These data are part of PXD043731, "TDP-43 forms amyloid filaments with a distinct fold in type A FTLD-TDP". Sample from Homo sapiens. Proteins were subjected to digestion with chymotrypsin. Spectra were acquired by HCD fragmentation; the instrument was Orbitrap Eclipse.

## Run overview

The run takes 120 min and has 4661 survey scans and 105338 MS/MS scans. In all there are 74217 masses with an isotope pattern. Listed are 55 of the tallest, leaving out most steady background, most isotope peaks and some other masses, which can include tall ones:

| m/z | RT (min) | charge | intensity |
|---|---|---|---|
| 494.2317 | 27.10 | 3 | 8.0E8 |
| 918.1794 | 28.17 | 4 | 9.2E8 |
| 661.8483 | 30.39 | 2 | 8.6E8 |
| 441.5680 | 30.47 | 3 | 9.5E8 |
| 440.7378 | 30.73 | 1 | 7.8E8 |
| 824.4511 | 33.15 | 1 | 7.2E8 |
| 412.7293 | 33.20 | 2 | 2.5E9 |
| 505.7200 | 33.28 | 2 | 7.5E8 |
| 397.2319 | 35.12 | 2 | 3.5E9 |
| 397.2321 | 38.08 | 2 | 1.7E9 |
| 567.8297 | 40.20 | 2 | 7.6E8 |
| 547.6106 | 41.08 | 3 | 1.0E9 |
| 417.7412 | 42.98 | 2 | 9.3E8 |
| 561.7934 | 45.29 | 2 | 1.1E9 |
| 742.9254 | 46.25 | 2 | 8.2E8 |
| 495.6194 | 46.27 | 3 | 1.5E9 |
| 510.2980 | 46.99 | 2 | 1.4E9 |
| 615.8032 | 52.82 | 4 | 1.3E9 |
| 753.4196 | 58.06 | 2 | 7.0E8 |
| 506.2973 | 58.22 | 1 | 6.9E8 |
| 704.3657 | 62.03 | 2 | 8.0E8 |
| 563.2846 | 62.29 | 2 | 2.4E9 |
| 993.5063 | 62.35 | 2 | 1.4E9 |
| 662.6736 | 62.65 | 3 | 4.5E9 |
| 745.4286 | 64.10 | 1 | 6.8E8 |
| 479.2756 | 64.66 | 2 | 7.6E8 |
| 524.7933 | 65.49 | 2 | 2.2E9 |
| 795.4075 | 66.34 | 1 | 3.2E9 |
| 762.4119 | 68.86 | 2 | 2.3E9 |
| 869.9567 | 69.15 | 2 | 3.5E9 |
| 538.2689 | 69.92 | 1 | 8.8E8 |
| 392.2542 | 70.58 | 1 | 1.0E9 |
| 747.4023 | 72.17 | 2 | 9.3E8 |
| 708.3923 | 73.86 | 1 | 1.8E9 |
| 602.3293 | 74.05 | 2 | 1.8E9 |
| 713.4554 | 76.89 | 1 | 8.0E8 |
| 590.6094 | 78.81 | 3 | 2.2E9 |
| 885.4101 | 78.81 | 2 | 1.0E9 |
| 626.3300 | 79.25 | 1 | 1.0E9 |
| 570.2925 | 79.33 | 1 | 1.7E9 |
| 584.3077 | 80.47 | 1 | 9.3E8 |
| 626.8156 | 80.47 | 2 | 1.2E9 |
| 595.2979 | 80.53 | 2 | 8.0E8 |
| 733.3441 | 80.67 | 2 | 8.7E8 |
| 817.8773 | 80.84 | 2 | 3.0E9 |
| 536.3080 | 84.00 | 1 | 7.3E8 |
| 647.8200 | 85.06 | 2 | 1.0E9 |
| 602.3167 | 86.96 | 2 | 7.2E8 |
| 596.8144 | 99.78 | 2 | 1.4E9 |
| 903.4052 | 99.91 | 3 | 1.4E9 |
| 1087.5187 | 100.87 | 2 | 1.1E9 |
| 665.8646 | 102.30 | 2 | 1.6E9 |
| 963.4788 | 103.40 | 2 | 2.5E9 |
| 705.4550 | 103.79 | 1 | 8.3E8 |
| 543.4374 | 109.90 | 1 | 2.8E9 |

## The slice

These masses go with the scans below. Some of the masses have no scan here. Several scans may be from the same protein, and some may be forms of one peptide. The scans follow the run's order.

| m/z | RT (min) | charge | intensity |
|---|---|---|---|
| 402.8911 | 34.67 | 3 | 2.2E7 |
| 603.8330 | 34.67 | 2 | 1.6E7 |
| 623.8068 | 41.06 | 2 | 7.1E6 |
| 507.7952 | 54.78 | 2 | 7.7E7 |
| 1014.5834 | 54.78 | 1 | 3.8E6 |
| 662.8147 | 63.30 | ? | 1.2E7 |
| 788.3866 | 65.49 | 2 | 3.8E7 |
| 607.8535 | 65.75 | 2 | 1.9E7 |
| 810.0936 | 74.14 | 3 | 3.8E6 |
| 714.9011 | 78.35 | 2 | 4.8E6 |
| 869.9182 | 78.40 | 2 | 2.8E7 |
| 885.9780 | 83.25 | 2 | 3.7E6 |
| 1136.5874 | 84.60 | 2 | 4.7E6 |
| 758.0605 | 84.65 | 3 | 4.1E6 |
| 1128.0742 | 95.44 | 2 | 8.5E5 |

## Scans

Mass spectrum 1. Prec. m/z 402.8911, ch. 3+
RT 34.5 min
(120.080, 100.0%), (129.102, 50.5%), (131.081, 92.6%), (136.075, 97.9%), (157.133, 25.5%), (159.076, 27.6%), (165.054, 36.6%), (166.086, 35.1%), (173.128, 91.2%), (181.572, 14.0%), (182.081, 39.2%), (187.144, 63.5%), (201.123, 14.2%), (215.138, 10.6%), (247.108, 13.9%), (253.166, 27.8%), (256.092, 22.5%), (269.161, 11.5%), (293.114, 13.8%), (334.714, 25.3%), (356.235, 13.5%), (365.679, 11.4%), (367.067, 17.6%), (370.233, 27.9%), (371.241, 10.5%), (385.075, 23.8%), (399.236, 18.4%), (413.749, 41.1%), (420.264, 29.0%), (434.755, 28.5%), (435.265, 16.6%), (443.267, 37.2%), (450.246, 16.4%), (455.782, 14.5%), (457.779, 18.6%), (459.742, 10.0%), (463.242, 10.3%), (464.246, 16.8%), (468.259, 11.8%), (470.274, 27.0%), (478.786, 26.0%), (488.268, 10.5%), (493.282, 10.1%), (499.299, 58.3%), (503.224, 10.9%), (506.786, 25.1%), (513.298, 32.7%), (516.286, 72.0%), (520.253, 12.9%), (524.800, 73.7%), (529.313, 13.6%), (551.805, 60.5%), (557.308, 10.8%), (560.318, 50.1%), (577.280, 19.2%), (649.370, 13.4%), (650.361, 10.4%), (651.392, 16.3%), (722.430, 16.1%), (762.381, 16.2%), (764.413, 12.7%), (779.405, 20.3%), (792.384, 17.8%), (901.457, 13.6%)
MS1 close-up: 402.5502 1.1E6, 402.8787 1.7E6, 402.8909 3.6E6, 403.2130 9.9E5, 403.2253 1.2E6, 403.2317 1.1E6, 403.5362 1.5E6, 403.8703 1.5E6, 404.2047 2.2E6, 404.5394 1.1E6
Proposed peptide: SALREIRAQY
Estimated confidence: 0.99
From: Alpha-internexin (INA, Q16352)
Identified fragments:
m/z 131.08: a2
m/z 136.08: immonium Y
m/z 159.08: b2
m/z 182.08: y1
m/z 293.11: y2-NH3
m/z 399.24: int LRE
m/z 413.75: b7++
m/z 459.74: y7-NH3++
m/z 468.26: y7++
m/z 470.27: int ALRE
m/z 513.30: b9++
m/z 516.29: y8-NH3++
m/z 520.25: y4-NH3
m/z 524.80: y8++
m/z 529.31: a5
m/z 551.81: y9-NH3++
m/z 557.31: b5
m/z 560.32: y9++
m/z 650.36: y5
m/z 762.38: y6-NH3
m/z 779.41: y6

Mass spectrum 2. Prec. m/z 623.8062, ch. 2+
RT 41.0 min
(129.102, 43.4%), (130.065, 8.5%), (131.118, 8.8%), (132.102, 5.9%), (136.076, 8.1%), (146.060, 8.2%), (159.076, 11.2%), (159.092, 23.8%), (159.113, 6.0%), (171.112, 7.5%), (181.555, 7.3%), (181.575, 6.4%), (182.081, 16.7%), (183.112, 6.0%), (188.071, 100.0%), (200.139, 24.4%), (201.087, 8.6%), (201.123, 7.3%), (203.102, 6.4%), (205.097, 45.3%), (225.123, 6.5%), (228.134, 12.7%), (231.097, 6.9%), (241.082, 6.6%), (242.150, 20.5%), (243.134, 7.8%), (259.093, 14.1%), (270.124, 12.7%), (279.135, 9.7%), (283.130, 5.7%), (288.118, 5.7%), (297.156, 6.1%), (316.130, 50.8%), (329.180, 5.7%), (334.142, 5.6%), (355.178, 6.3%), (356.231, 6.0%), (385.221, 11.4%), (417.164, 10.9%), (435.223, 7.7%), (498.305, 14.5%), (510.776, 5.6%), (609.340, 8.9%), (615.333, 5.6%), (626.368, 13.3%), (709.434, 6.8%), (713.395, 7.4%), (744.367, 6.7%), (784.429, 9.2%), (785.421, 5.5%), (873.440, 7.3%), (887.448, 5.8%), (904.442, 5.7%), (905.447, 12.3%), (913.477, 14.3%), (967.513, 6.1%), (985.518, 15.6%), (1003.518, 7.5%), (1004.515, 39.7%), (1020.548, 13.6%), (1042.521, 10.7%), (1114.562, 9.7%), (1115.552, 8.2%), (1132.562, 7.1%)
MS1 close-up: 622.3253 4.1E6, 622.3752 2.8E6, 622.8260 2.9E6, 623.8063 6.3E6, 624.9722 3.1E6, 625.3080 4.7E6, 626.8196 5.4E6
Proposed peptide: AAKNLQSAEEW
Estimated confidence: 0.99
From: Alpha-internexin (INA, Q16352)
Identified fragments:
m/z 159.09: immonium W
m/z 205.10: y1
m/z 288.12: int SAE
m/z 316.13: y2-H2O
m/z 334.14: y2
m/z 356.23: int KNL
m/z 385.22: b4
m/z 417.16: int SAEE
m/z 498.31: b5
m/z 609.34: b6-NH3
m/z 626.37: b6
m/z 713.40: b7
m/z 784.43: b8
m/z 913.48: b9
m/z 1042.52: b10

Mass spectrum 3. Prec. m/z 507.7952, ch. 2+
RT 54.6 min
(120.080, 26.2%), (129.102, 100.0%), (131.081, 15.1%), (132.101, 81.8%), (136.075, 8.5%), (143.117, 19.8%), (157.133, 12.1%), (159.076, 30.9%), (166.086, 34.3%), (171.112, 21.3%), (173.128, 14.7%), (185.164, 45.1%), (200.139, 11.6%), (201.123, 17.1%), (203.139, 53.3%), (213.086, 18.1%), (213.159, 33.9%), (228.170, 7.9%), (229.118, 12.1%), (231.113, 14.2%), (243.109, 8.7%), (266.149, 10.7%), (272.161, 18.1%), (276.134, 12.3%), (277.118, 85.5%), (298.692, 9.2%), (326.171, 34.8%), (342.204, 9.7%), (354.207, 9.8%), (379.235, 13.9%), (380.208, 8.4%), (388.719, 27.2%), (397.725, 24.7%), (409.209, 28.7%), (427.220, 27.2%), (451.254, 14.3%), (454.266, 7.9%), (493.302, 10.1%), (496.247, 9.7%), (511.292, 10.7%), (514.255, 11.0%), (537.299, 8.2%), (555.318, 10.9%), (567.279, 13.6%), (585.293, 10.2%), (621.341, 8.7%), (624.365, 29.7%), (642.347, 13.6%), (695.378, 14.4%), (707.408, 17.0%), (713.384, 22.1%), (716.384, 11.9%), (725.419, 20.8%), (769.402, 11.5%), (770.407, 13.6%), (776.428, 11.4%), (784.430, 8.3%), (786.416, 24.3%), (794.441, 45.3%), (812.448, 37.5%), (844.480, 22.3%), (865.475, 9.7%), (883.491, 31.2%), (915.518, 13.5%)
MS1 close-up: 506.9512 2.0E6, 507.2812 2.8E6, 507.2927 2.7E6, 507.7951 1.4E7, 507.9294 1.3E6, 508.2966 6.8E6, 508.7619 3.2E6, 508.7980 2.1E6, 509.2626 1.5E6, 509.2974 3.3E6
Proposed peptide: VAKPDLTSAL
Estimated confidence: 0.99
From: Alpha-internexin (INA, Q16352)
Identified fragments:
m/z 132.10: y1
m/z 143.12: a2
m/z 171.11: b2
m/z 203.14: y2
m/z 272.16: y3-H2O
m/z 326.17: int PDL
m/z 354.21: b7-H2O++
m/z 379.24: b4-NH3
m/z 397.73: b8-H2O++
m/z 427.22: int PDLT
m/z 454.27: int KPDL
m/z 511.29: b5
m/z 514.26: int PDLTS
m/z 624.37: b6
m/z 707.41: b7-H2O
m/z 716.38: y7
m/z 725.42: b7
m/z 794.44: b8-H2O
m/z 812.45: b8
m/z 844.48: y8
m/z 865.48: b9-H2O
m/z 883.49: b9
m/z 915.52: y9

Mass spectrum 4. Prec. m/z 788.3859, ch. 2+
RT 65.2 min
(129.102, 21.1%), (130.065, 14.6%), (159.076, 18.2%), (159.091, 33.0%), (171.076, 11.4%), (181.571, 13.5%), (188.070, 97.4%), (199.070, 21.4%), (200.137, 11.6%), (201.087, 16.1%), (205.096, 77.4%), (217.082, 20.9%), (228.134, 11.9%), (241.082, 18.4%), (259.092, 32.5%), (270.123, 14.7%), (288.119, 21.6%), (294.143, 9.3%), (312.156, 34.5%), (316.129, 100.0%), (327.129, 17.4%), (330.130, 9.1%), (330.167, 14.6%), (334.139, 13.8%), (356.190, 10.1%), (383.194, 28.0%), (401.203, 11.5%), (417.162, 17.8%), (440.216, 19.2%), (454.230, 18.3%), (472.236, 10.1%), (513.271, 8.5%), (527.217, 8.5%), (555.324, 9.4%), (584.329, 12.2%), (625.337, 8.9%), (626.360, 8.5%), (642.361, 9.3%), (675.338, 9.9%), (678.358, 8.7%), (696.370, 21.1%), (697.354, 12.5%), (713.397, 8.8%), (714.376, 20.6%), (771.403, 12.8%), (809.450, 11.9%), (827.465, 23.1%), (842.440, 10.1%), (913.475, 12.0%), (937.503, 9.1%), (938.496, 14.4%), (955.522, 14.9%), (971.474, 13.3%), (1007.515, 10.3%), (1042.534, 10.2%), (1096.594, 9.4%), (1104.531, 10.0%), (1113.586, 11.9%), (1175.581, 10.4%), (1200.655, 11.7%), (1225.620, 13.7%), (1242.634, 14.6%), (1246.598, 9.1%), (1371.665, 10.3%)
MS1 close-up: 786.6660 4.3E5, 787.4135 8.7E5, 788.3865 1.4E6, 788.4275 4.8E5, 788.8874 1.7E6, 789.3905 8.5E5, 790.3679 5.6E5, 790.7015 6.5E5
Compared with scan 2, this peptide measures about 329.16 Da heavier. Shared peaks include that scan's y1 and y2. Moved by the same mass: that scan's b4 to 714.38 (b7 here), b5 to 827.47 (b8 here), b6 to 955.52 (b9 here), b7 to 1042.53 (b10 here), b8 to 1113.59 (b11 here).
Proposed peptide: ESLAAKNLQSAEEW
Estimated confidence: 0.99
From: Alpha-internexin (INA, Q16352)
Identified fragments:
m/z 159.08: int SA
m/z 159.09: immonium W
m/z 199.07: b2-H2O
m/z 200.14: int AK
m/z 201.09: int AE
m/z 205.10: y1
m/z 217.08: b2
m/z 228.13: int NL
m/z 241.08: int EE-H2O
m/z 259.09: int EE
m/z 288.12: int SAE
m/z 312.16: b3-H2O
m/z 316.13: y2-H2O
m/z 330.13: int AEE
m/z 330.17: b3
m/z 334.14: y2
m/z 356.19: int NLQ
m/z 383.19: b4-H2O
m/z 401.20: b4
m/z 417.16: int SAEE
m/z 454.23: b5-H2O
m/z 472.24: b5
m/z 513.27: b10-NH3++
m/z 696.37: b7-H2O
m/z 697.35: b7-NH3
m/z 714.38: b7
m/z 809.45: b8-H2O
m/z 827.47: b8
m/z 937.50: b9-H2O
m/z 938.50: b9-NH3
m/z 955.52: b9
m/z 1042.53: b10
m/z 1104.53: y9
m/z 1113.59: b11
m/z 1175.58: y10
m/z 1225.62: b12-NH3
m/z 1242.63: b12
m/z 1246.60: y11
m/z 1371.67: b13

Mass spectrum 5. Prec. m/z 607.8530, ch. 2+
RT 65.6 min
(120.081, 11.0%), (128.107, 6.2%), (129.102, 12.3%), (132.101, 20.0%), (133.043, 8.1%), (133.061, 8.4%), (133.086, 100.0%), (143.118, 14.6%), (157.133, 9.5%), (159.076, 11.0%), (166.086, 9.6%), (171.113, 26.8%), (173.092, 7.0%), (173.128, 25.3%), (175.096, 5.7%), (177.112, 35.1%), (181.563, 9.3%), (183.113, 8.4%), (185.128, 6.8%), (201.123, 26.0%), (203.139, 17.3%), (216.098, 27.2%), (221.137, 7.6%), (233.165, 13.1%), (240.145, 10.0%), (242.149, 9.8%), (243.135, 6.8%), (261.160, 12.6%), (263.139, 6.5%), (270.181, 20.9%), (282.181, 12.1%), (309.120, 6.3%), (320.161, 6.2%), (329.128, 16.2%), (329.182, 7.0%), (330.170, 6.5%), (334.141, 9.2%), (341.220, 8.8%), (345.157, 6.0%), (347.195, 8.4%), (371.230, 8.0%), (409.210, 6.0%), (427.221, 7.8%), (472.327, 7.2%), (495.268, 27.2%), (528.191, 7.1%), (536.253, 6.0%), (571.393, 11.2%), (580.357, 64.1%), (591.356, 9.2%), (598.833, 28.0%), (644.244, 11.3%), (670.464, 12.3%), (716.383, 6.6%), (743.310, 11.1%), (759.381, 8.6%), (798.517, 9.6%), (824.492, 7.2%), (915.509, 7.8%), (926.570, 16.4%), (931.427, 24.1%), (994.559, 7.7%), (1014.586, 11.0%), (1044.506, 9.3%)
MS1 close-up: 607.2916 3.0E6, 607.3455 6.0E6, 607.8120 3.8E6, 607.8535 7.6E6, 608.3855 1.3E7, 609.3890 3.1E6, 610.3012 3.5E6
Against scan 3, the neutral mass is about 200.12 Da heavier. Shared peaks include scan 3's y1, y2, y7 and y9. Moved by the same mass: that scan's b2 to 371.23 (b4 here), b6 to 824.49 (b8 here).
Proposed peptide: VTVAKPDLTSAL
Estimated confidence: 0.99
From: Alpha-internexin (INA, Q16352)
Identified fragments:
m/z 132.10: y1
m/z 173.13: a2
m/z 183.11: b2-H2O
m/z 185.13: y2-H2O
m/z 201.12: b2
m/z 203.14: y2
m/z 282.18: b3-H2O
m/z 347.20: b7-H2O++
m/z 371.23: b4
m/z 716.38: y7
m/z 824.49: b8
m/z 915.51: y9
m/z 994.56: b10-H2O
m/z 1014.59: y10

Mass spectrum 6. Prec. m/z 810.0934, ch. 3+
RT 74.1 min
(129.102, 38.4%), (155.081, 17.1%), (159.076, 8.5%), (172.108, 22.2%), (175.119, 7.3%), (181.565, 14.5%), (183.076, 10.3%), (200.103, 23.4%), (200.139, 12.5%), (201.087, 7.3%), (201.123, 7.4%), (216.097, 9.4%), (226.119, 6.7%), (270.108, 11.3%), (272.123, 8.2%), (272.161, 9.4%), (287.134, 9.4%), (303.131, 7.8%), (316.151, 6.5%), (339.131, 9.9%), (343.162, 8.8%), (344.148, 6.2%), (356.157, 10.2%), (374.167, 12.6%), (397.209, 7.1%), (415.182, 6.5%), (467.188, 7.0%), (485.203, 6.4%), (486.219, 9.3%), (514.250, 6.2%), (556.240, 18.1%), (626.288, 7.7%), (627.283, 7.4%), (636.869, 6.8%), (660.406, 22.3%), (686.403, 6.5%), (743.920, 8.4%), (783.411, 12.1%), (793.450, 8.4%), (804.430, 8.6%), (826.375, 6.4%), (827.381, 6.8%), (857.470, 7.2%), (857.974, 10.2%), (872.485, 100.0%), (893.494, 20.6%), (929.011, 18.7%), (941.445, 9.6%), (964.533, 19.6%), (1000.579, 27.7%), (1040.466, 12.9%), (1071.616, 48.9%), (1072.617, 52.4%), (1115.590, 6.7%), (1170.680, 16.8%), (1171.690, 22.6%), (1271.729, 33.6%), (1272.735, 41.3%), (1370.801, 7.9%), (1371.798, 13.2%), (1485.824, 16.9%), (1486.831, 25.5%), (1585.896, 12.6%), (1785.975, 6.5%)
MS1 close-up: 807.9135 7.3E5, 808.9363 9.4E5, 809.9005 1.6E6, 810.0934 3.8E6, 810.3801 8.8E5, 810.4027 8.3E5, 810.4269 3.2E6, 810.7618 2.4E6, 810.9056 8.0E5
Proposed peptide: QASSQAAAEVDVTVAKPDLTSALR
Estimated confidence: 0.99
From: Alpha-internexin (INA, Q16352)
Identified fragments:
m/z 159.08: int AS
m/z 172.11: a2
m/z 175.12: y1
m/z 183.08: b2-NH3
m/z 200.10: b2
m/z 200.14: int AK
m/z 201.09: int AE
m/z 201.12: int VT
m/z 216.10: int SQ
m/z 270.11: b3-NH3
m/z 272.12: int AAE
m/z 272.16: int TVA
m/z 287.13: b3
m/z 303.13: int SSQ
m/z 316.15: int DVT
m/z 343.16: int AAAE
m/z 356.16: b4-H2O
m/z 374.17: b4
m/z 415.18: int AEVD
m/z 485.20: b5-NH3
m/z 514.25: int PDLTS
m/z 556.24: b6-NH3
m/z 626.29: b7-H2O
m/z 660.41: y6
m/z 826.38: b9-H2O
m/z 827.38: b9-H2O M+1
m/z 857.47: y16++
m/z 857.97: y16++ M+1
m/z 872.49: y8
m/z 1000.58: y9
m/z 1040.47: b11-H2O
m/z 1071.62: y10
m/z 1072.62: y10 M+1
m/z 1170.68: y11
m/z 1171.69: y11 M+1
m/z 1271.73: y12
m/z 1272.74: y12 M+1
m/z 1370.80: y13
m/z 1485.82: y14
m/z 1486.83: y14 M+1

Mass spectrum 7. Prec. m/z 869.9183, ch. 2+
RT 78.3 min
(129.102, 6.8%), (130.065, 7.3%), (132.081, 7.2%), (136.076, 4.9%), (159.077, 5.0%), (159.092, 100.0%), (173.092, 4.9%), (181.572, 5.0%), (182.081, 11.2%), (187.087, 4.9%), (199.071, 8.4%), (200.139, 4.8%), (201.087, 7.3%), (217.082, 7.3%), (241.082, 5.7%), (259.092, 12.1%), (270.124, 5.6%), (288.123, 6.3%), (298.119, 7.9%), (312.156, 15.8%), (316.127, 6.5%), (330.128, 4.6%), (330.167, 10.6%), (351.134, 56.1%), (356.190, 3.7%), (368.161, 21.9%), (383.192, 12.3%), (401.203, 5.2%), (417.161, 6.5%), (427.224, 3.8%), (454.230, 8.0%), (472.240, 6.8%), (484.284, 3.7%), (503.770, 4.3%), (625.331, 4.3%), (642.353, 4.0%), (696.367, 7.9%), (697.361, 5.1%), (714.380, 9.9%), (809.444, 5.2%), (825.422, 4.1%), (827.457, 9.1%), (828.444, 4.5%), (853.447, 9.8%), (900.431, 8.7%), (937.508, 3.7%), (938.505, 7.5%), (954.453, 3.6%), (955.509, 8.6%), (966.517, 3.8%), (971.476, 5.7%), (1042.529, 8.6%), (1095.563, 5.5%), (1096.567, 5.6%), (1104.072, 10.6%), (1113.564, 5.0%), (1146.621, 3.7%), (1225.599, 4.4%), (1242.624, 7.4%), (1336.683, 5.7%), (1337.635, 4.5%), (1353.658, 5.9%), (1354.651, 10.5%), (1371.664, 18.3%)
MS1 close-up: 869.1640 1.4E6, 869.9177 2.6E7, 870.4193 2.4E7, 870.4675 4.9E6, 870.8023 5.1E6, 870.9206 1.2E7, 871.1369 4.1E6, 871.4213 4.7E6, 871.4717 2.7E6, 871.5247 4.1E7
Compared with scan 4, this peptide measures about 163.06 Da heavier. Shared peaks include scan 4's b3, b4, b5, b7, b8, b9, b12 and b13. Moved by the same mass: scan 4's y1 to 368.16 (y2 here).
Proposed peptide: ESLAAKNLQSAEEWY
Estimated confidence: 0.99
From: Alpha-internexin (INA, Q16352)
Identified fragments:
m/z 136.08: immonium Y
m/z 159.08: int SA
m/z 159.09: immonium W
m/z 173.09: int AE-CO
m/z 182.08: y1
m/z 199.07: b2-H2O
m/z 200.14: int AK
m/z 201.09: int AE
m/z 217.08: b2
m/z 241.08: int EE-H2O
m/z 259.09: int EE
m/z 298.12: int EW-H2O
m/z 312.16: b3-H2O
m/z 316.13: int EW
m/z 330.13: int AEE
m/z 330.17: b3
m/z 356.19: int NLQ
m/z 368.16: y2
m/z 383.19: b4-H2O
m/z 401.20: b4
m/z 417.16: int SAEE
m/z 454.23: b5-H2O
m/z 472.24: b5
m/z 696.37: b7-H2O
m/z 697.36: b7-NH3
m/z 714.38: b7
m/z 809.44: b8-H2O
m/z 827.46: b8
m/z 937.51: b9-H2O
m/z 938.51: b9-NH3
m/z 955.51: b9
m/z 1095.56: b11-H2O
m/z 1096.57: b11-NH3
m/z 1225.60: b12-NH3
m/z 1242.62: b12
m/z 1353.66: b13-H2O
m/z 1354.65: b13-NH3
m/z 1371.66: b13

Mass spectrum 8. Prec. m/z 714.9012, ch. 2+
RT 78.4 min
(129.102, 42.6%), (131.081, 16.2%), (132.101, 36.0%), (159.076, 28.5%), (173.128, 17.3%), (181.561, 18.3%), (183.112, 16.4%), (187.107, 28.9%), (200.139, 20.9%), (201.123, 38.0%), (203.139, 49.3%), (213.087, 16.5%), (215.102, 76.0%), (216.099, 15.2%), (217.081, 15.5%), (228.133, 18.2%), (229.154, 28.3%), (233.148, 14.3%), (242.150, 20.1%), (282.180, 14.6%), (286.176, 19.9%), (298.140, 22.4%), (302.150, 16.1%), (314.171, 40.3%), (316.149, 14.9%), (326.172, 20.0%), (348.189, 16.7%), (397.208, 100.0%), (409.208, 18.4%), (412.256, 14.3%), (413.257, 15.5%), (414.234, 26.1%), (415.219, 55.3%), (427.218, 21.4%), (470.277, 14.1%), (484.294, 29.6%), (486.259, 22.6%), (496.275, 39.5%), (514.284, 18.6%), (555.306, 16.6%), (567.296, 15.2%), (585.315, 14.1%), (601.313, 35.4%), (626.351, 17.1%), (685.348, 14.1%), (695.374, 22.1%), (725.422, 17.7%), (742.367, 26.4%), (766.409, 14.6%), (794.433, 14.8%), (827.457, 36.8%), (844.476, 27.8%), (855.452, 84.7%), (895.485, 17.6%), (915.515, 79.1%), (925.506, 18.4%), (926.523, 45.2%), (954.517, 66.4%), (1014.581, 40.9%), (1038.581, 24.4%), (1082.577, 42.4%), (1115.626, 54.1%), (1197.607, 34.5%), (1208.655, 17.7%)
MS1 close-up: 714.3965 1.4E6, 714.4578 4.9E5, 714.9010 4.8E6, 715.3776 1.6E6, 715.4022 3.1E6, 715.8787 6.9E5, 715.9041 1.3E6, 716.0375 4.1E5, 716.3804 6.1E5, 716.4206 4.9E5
Relative to scan 5, this peptide measures about 214.10 Da heavier. Shared peaks include scan 5's y1, y2, y9 and y10. Shifted by that mass: scan 5's b2 to 415.22 (b4 here), b4 to 585.32 (b6 here), b8 to 1038.58 (b10 here).
Proposed peptide: VDVTVAKPDLTSAL
Estimated confidence: 0.99
From: Alpha-internexin (INA, Q16352)
Identified fragments:
m/z 131.08: int SA-CO
m/z 132.10: y1
m/z 159.08: int SA
m/z 173.13: int VT-CO
m/z 183.11: int VT-H2O
m/z 187.11: a2
m/z 200.14: int AK
m/z 201.12: int VT
m/z 203.14: y2
m/z 213.09: int PD
m/z 215.10: b2
m/z 286.18: a3
m/z 298.14: int DVT-H2O
m/z 314.17: b3
m/z 316.15: int DVT
m/z 326.17: int PDL
m/z 397.21: b4-H2O
m/z 414.23: y8-NH3++
m/z 415.22: b4
m/z 427.22: int PDLT
m/z 496.28: b5-H2O
m/z 514.28: b5
m/z 585.32: b6
m/z 601.31: y6-H2O
m/z 827.46: y8-NH3
m/z 844.48: y8
m/z 915.52: y9
m/z 925.51: b9
m/z 1014.58: y10
m/z 1038.58: b10
m/z 1115.63: y11
m/z 1208.66: b12-H2O

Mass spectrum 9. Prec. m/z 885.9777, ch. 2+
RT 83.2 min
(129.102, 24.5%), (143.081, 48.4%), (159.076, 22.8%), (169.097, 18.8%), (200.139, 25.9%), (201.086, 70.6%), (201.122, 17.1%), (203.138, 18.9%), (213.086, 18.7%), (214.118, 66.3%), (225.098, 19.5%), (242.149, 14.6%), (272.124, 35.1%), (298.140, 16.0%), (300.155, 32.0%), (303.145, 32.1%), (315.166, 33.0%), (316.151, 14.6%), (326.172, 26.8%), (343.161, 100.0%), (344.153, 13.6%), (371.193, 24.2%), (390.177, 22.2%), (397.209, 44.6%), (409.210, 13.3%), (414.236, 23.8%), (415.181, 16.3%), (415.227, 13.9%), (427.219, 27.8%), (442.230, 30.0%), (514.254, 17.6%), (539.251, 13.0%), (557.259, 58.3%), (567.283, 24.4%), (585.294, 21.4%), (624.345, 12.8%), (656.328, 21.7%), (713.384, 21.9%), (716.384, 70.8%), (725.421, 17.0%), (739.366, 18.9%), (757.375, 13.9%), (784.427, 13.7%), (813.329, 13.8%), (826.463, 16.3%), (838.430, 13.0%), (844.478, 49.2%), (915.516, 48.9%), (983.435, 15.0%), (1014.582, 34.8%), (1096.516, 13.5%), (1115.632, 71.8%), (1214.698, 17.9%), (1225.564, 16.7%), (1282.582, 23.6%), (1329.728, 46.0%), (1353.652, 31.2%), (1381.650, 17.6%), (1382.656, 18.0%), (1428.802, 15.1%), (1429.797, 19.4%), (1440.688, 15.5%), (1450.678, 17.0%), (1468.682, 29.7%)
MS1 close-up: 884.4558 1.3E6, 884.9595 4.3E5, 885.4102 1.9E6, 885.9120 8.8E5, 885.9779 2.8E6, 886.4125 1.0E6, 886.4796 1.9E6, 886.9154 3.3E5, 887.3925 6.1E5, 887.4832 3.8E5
Against scan 8, this peptide measures about 342.15 Da heavier. The peaks in common include scan 8's y2, y8, y9, y10 and y11. Shifted by that mass: that scan's b2 to 557.26 (b6 here), b3 to 656.33 (b7 here), b4 to 757.38 (b8 here).
Proposed peptide: AAAEVDVTVAKPDLTSAL
Estimated confidence: 0.99
From: Alpha-internexin (INA, Q16352)
Identified fragments:
m/z 143.08: b2
m/z 159.08: int SA
m/z 200.14: int AK
m/z 201.09: int AE
m/z 201.12: int VT
m/z 203.14: y2
m/z 213.09: int PD
m/z 214.12: b3
m/z 272.12: int AAE
m/z 298.14: int DVT-H2O
m/z 300.16: int AEV
m/z 315.17: a4
m/z 316.15: int DVT
m/z 326.17: int PDL
m/z 343.16: b4
m/z 371.19: int AAEV
m/z 414.24: a5
m/z 415.18: int AEVD
m/z 427.22: int PDLT
m/z 442.23: b5
m/z 514.25: int PDLTS
m/z 539.25: b6-H2O
m/z 557.26: b6
m/z 656.33: b7
m/z 716.38: y7
m/z 739.37: b8-H2O
m/z 757.38: b8
m/z 826.46: y8-H2O
m/z 838.43: b9-H2O
m/z 844.48: y8
m/z 915.52: y9
m/z 1014.58: y10
m/z 1115.63: y11
m/z 1214.70: y12
m/z 1329.73: y13
m/z 1428.80: y14
m/z 1429.80: y14 M+1

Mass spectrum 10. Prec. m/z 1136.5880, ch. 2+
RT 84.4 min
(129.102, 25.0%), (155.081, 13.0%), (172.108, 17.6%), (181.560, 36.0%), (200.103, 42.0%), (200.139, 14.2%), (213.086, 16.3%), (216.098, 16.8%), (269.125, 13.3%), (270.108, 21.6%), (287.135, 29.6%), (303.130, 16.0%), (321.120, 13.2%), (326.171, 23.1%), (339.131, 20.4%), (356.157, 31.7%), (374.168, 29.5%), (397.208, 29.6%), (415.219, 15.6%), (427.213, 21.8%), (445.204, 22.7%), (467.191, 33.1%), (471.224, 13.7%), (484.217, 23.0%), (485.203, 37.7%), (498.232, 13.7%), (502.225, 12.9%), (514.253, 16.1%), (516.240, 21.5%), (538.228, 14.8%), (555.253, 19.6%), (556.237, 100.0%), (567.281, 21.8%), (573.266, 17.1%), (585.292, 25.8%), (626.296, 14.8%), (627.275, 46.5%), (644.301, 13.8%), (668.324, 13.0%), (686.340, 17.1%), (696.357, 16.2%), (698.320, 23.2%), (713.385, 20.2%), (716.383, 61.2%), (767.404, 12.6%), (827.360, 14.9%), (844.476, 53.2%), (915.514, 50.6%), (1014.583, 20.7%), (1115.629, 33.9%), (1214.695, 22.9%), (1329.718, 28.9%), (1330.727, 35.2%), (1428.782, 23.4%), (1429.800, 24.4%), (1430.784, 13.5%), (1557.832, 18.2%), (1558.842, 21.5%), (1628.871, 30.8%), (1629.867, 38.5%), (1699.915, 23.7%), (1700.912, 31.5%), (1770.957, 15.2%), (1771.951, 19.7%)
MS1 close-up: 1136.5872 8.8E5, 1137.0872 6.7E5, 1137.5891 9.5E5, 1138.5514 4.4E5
Compared with scan 6, the neutral mass is about 156.10 Da lighter. Recurring here: scan 6's b2, b3 and b4. Shifted by that mass: that scan's y8 to 716.38 (y7 here), y9 to 844.48 (y8 here), y10 to 915.51 (y9 here), y11 to 1014.58 (y10 here), y12 to 1115.63 (y11 here).
Proposed peptide: QASSQAAAEVDVTVAKPDLTSAL
Estimated confidence: 0.99
From: Alpha-internexin (INA, Q16352)
Identified fragments:
m/z 172.11: a2
m/z 200.10: b2
m/z 200.14: int AK
m/z 213.09: int PD
m/z 216.10: int SQ
m/z 269.13: b3-H2O
m/z 270.11: b3-NH3
m/z 287.14: b3
m/z 303.13: int SSQ
m/z 326.17: int PDL
m/z 356.16: b4-H2O
m/z 374.17: b4
m/z 415.22: int VDVT
m/z 484.22: b5-H2O
m/z 485.20: b5-NH3
m/z 502.23: b5
m/z 514.25: int PDLTS
m/z 555.25: b6-H2O
m/z 556.24: b6-NH3
m/z 573.27: b6
m/z 585.29: int PDLTSA
m/z 626.30: b7-H2O
m/z 627.28: b7-NH3
m/z 644.30: b7
m/z 716.38: y7
m/z 827.36: b9-NH3
m/z 844.48: y8
m/z 915.51: y9
m/z 1014.58: y10
m/z 1115.63: y11
m/z 1214.70: y12
m/z 1329.72: y13
m/z 1330.73: y13 M+1
m/z 1428.78: y14
m/z 1557.83: y15
m/z 1558.84: y15 M+1
m/z 1628.87: y16
m/z 1629.87: y16 M+1
m/z 1699.92: y17
m/z 1700.91: y17 M+1
m/z 1770.96: y18
m/z 1771.95: y18 M+1

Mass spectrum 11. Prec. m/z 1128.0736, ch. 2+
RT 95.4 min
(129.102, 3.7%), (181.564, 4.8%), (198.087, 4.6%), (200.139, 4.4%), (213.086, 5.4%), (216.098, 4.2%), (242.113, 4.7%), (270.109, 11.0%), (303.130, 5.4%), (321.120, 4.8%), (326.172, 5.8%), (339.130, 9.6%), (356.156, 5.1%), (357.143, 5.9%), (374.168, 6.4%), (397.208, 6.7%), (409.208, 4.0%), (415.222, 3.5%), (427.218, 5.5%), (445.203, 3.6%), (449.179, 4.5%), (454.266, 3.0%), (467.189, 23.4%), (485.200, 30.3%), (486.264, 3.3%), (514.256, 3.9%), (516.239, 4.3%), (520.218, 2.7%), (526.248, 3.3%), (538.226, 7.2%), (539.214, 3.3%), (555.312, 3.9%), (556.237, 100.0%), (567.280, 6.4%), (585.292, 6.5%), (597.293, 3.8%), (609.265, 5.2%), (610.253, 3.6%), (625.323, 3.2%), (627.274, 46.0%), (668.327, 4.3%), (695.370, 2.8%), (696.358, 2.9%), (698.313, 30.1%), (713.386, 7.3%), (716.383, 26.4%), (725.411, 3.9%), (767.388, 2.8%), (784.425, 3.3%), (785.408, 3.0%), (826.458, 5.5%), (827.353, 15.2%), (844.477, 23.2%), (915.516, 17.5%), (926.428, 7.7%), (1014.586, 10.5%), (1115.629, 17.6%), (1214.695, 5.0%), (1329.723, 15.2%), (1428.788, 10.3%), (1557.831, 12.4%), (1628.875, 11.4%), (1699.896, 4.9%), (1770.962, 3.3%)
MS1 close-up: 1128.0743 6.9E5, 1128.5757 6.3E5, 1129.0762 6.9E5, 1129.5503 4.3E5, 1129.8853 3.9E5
Compared with scan 10, the neutral mass is about 17.03 Da lighter. Recurring here: that scan's y11, y12, y13, y14, y15, y16, y17 and y18. Shifted by that mass: that scan's b3 to 270.11, b4 to 357.14, b5 to 485.20, b6 to 556.24, b7 to 627.27.
Proposed peptide: [Gln->pyro-Glu]-QASSQAAAEVDVTVAKPDLTSAL
Estimated confidence: 0.99
From: Alpha-internexin (INA, Q16352)
Identified fragments:
m/z 198.09: int SQ-H2O
m/z 200.14: int AK
m/z 213.09: int PD
m/z 216.10: int SQ
m/z 242.11: a3
m/z 270.11: b3
m/z 303.13: int SSQ
m/z 326.17: int PDL
m/z 339.13: b4-H2O
m/z 357.14: b4
m/z 374.17: int ASSQ
m/z 415.22: int VDVT
m/z 427.22: int PDLT
m/z 454.27: int KPDL
m/z 467.19: b5-H2O
m/z 485.20: b5
m/z 538.23: b6-H2O
m/z 539.21: b6-NH3
m/z 556.24: b6
m/z 585.29: int PDLTSA
m/z 609.27: b7-H2O
m/z 610.25: b7-NH3
m/z 627.27: b7
m/z 698.31: b8
m/z 716.38: y7
m/z 826.46: y8-H2O
m/z 827.35: b9
m/z 844.48: y8
m/z 915.52: y9
m/z 926.43: b10
m/z 1014.59: y10
m/z 1115.63: y11
m/z 1214.70: y12
m/z 1329.72: y13
m/z 1428.79: y14
m/z 1557.83: y15
m/z 1628.88: y16
m/z 1699.90: y17
m/z 1770.96: y18

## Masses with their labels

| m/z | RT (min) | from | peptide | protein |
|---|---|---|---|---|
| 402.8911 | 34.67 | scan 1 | SALREIRAQY | INA |
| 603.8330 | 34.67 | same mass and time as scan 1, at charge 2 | SALREIRAQY | INA |
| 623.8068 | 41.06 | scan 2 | AAKNLQSAEEW | INA |
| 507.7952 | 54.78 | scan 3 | VAKPDLTSAL | INA |
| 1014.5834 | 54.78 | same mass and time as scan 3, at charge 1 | VAKPDLTSAL | INA |
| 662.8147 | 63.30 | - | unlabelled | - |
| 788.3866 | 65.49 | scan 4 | ESLAAKNLQSAEEW | INA |
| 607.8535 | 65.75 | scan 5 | VTVAKPDLTSAL | INA |
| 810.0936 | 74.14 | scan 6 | QASSQAAAEVDVTVAKPDLTSALR | INA |
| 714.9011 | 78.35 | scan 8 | VDVTVAKPDLTSAL | INA |
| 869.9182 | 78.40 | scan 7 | ESLAAKNLQSAEEWY | INA |
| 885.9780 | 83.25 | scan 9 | AAAEVDVTVAKPDLTSAL | INA |
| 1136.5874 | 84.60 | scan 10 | QASSQAAAEVDVTVAKPDLTSAL | INA |
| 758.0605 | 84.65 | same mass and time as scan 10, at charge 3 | QASSQAAAEVDVTVAKPDLTSAL | INA |
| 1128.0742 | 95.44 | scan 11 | [Gln->pyro-Glu]-QASSQAAAEVDVTVAKPDLTSAL | INA |

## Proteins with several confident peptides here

- Scans 1, 2, 3, 4, 5, 6, 7, 8, 9, 10 and 11: 10 peptides of Alpha-internexin (INA, Q16352). These scans cover residues 243-287 of its 499 residues.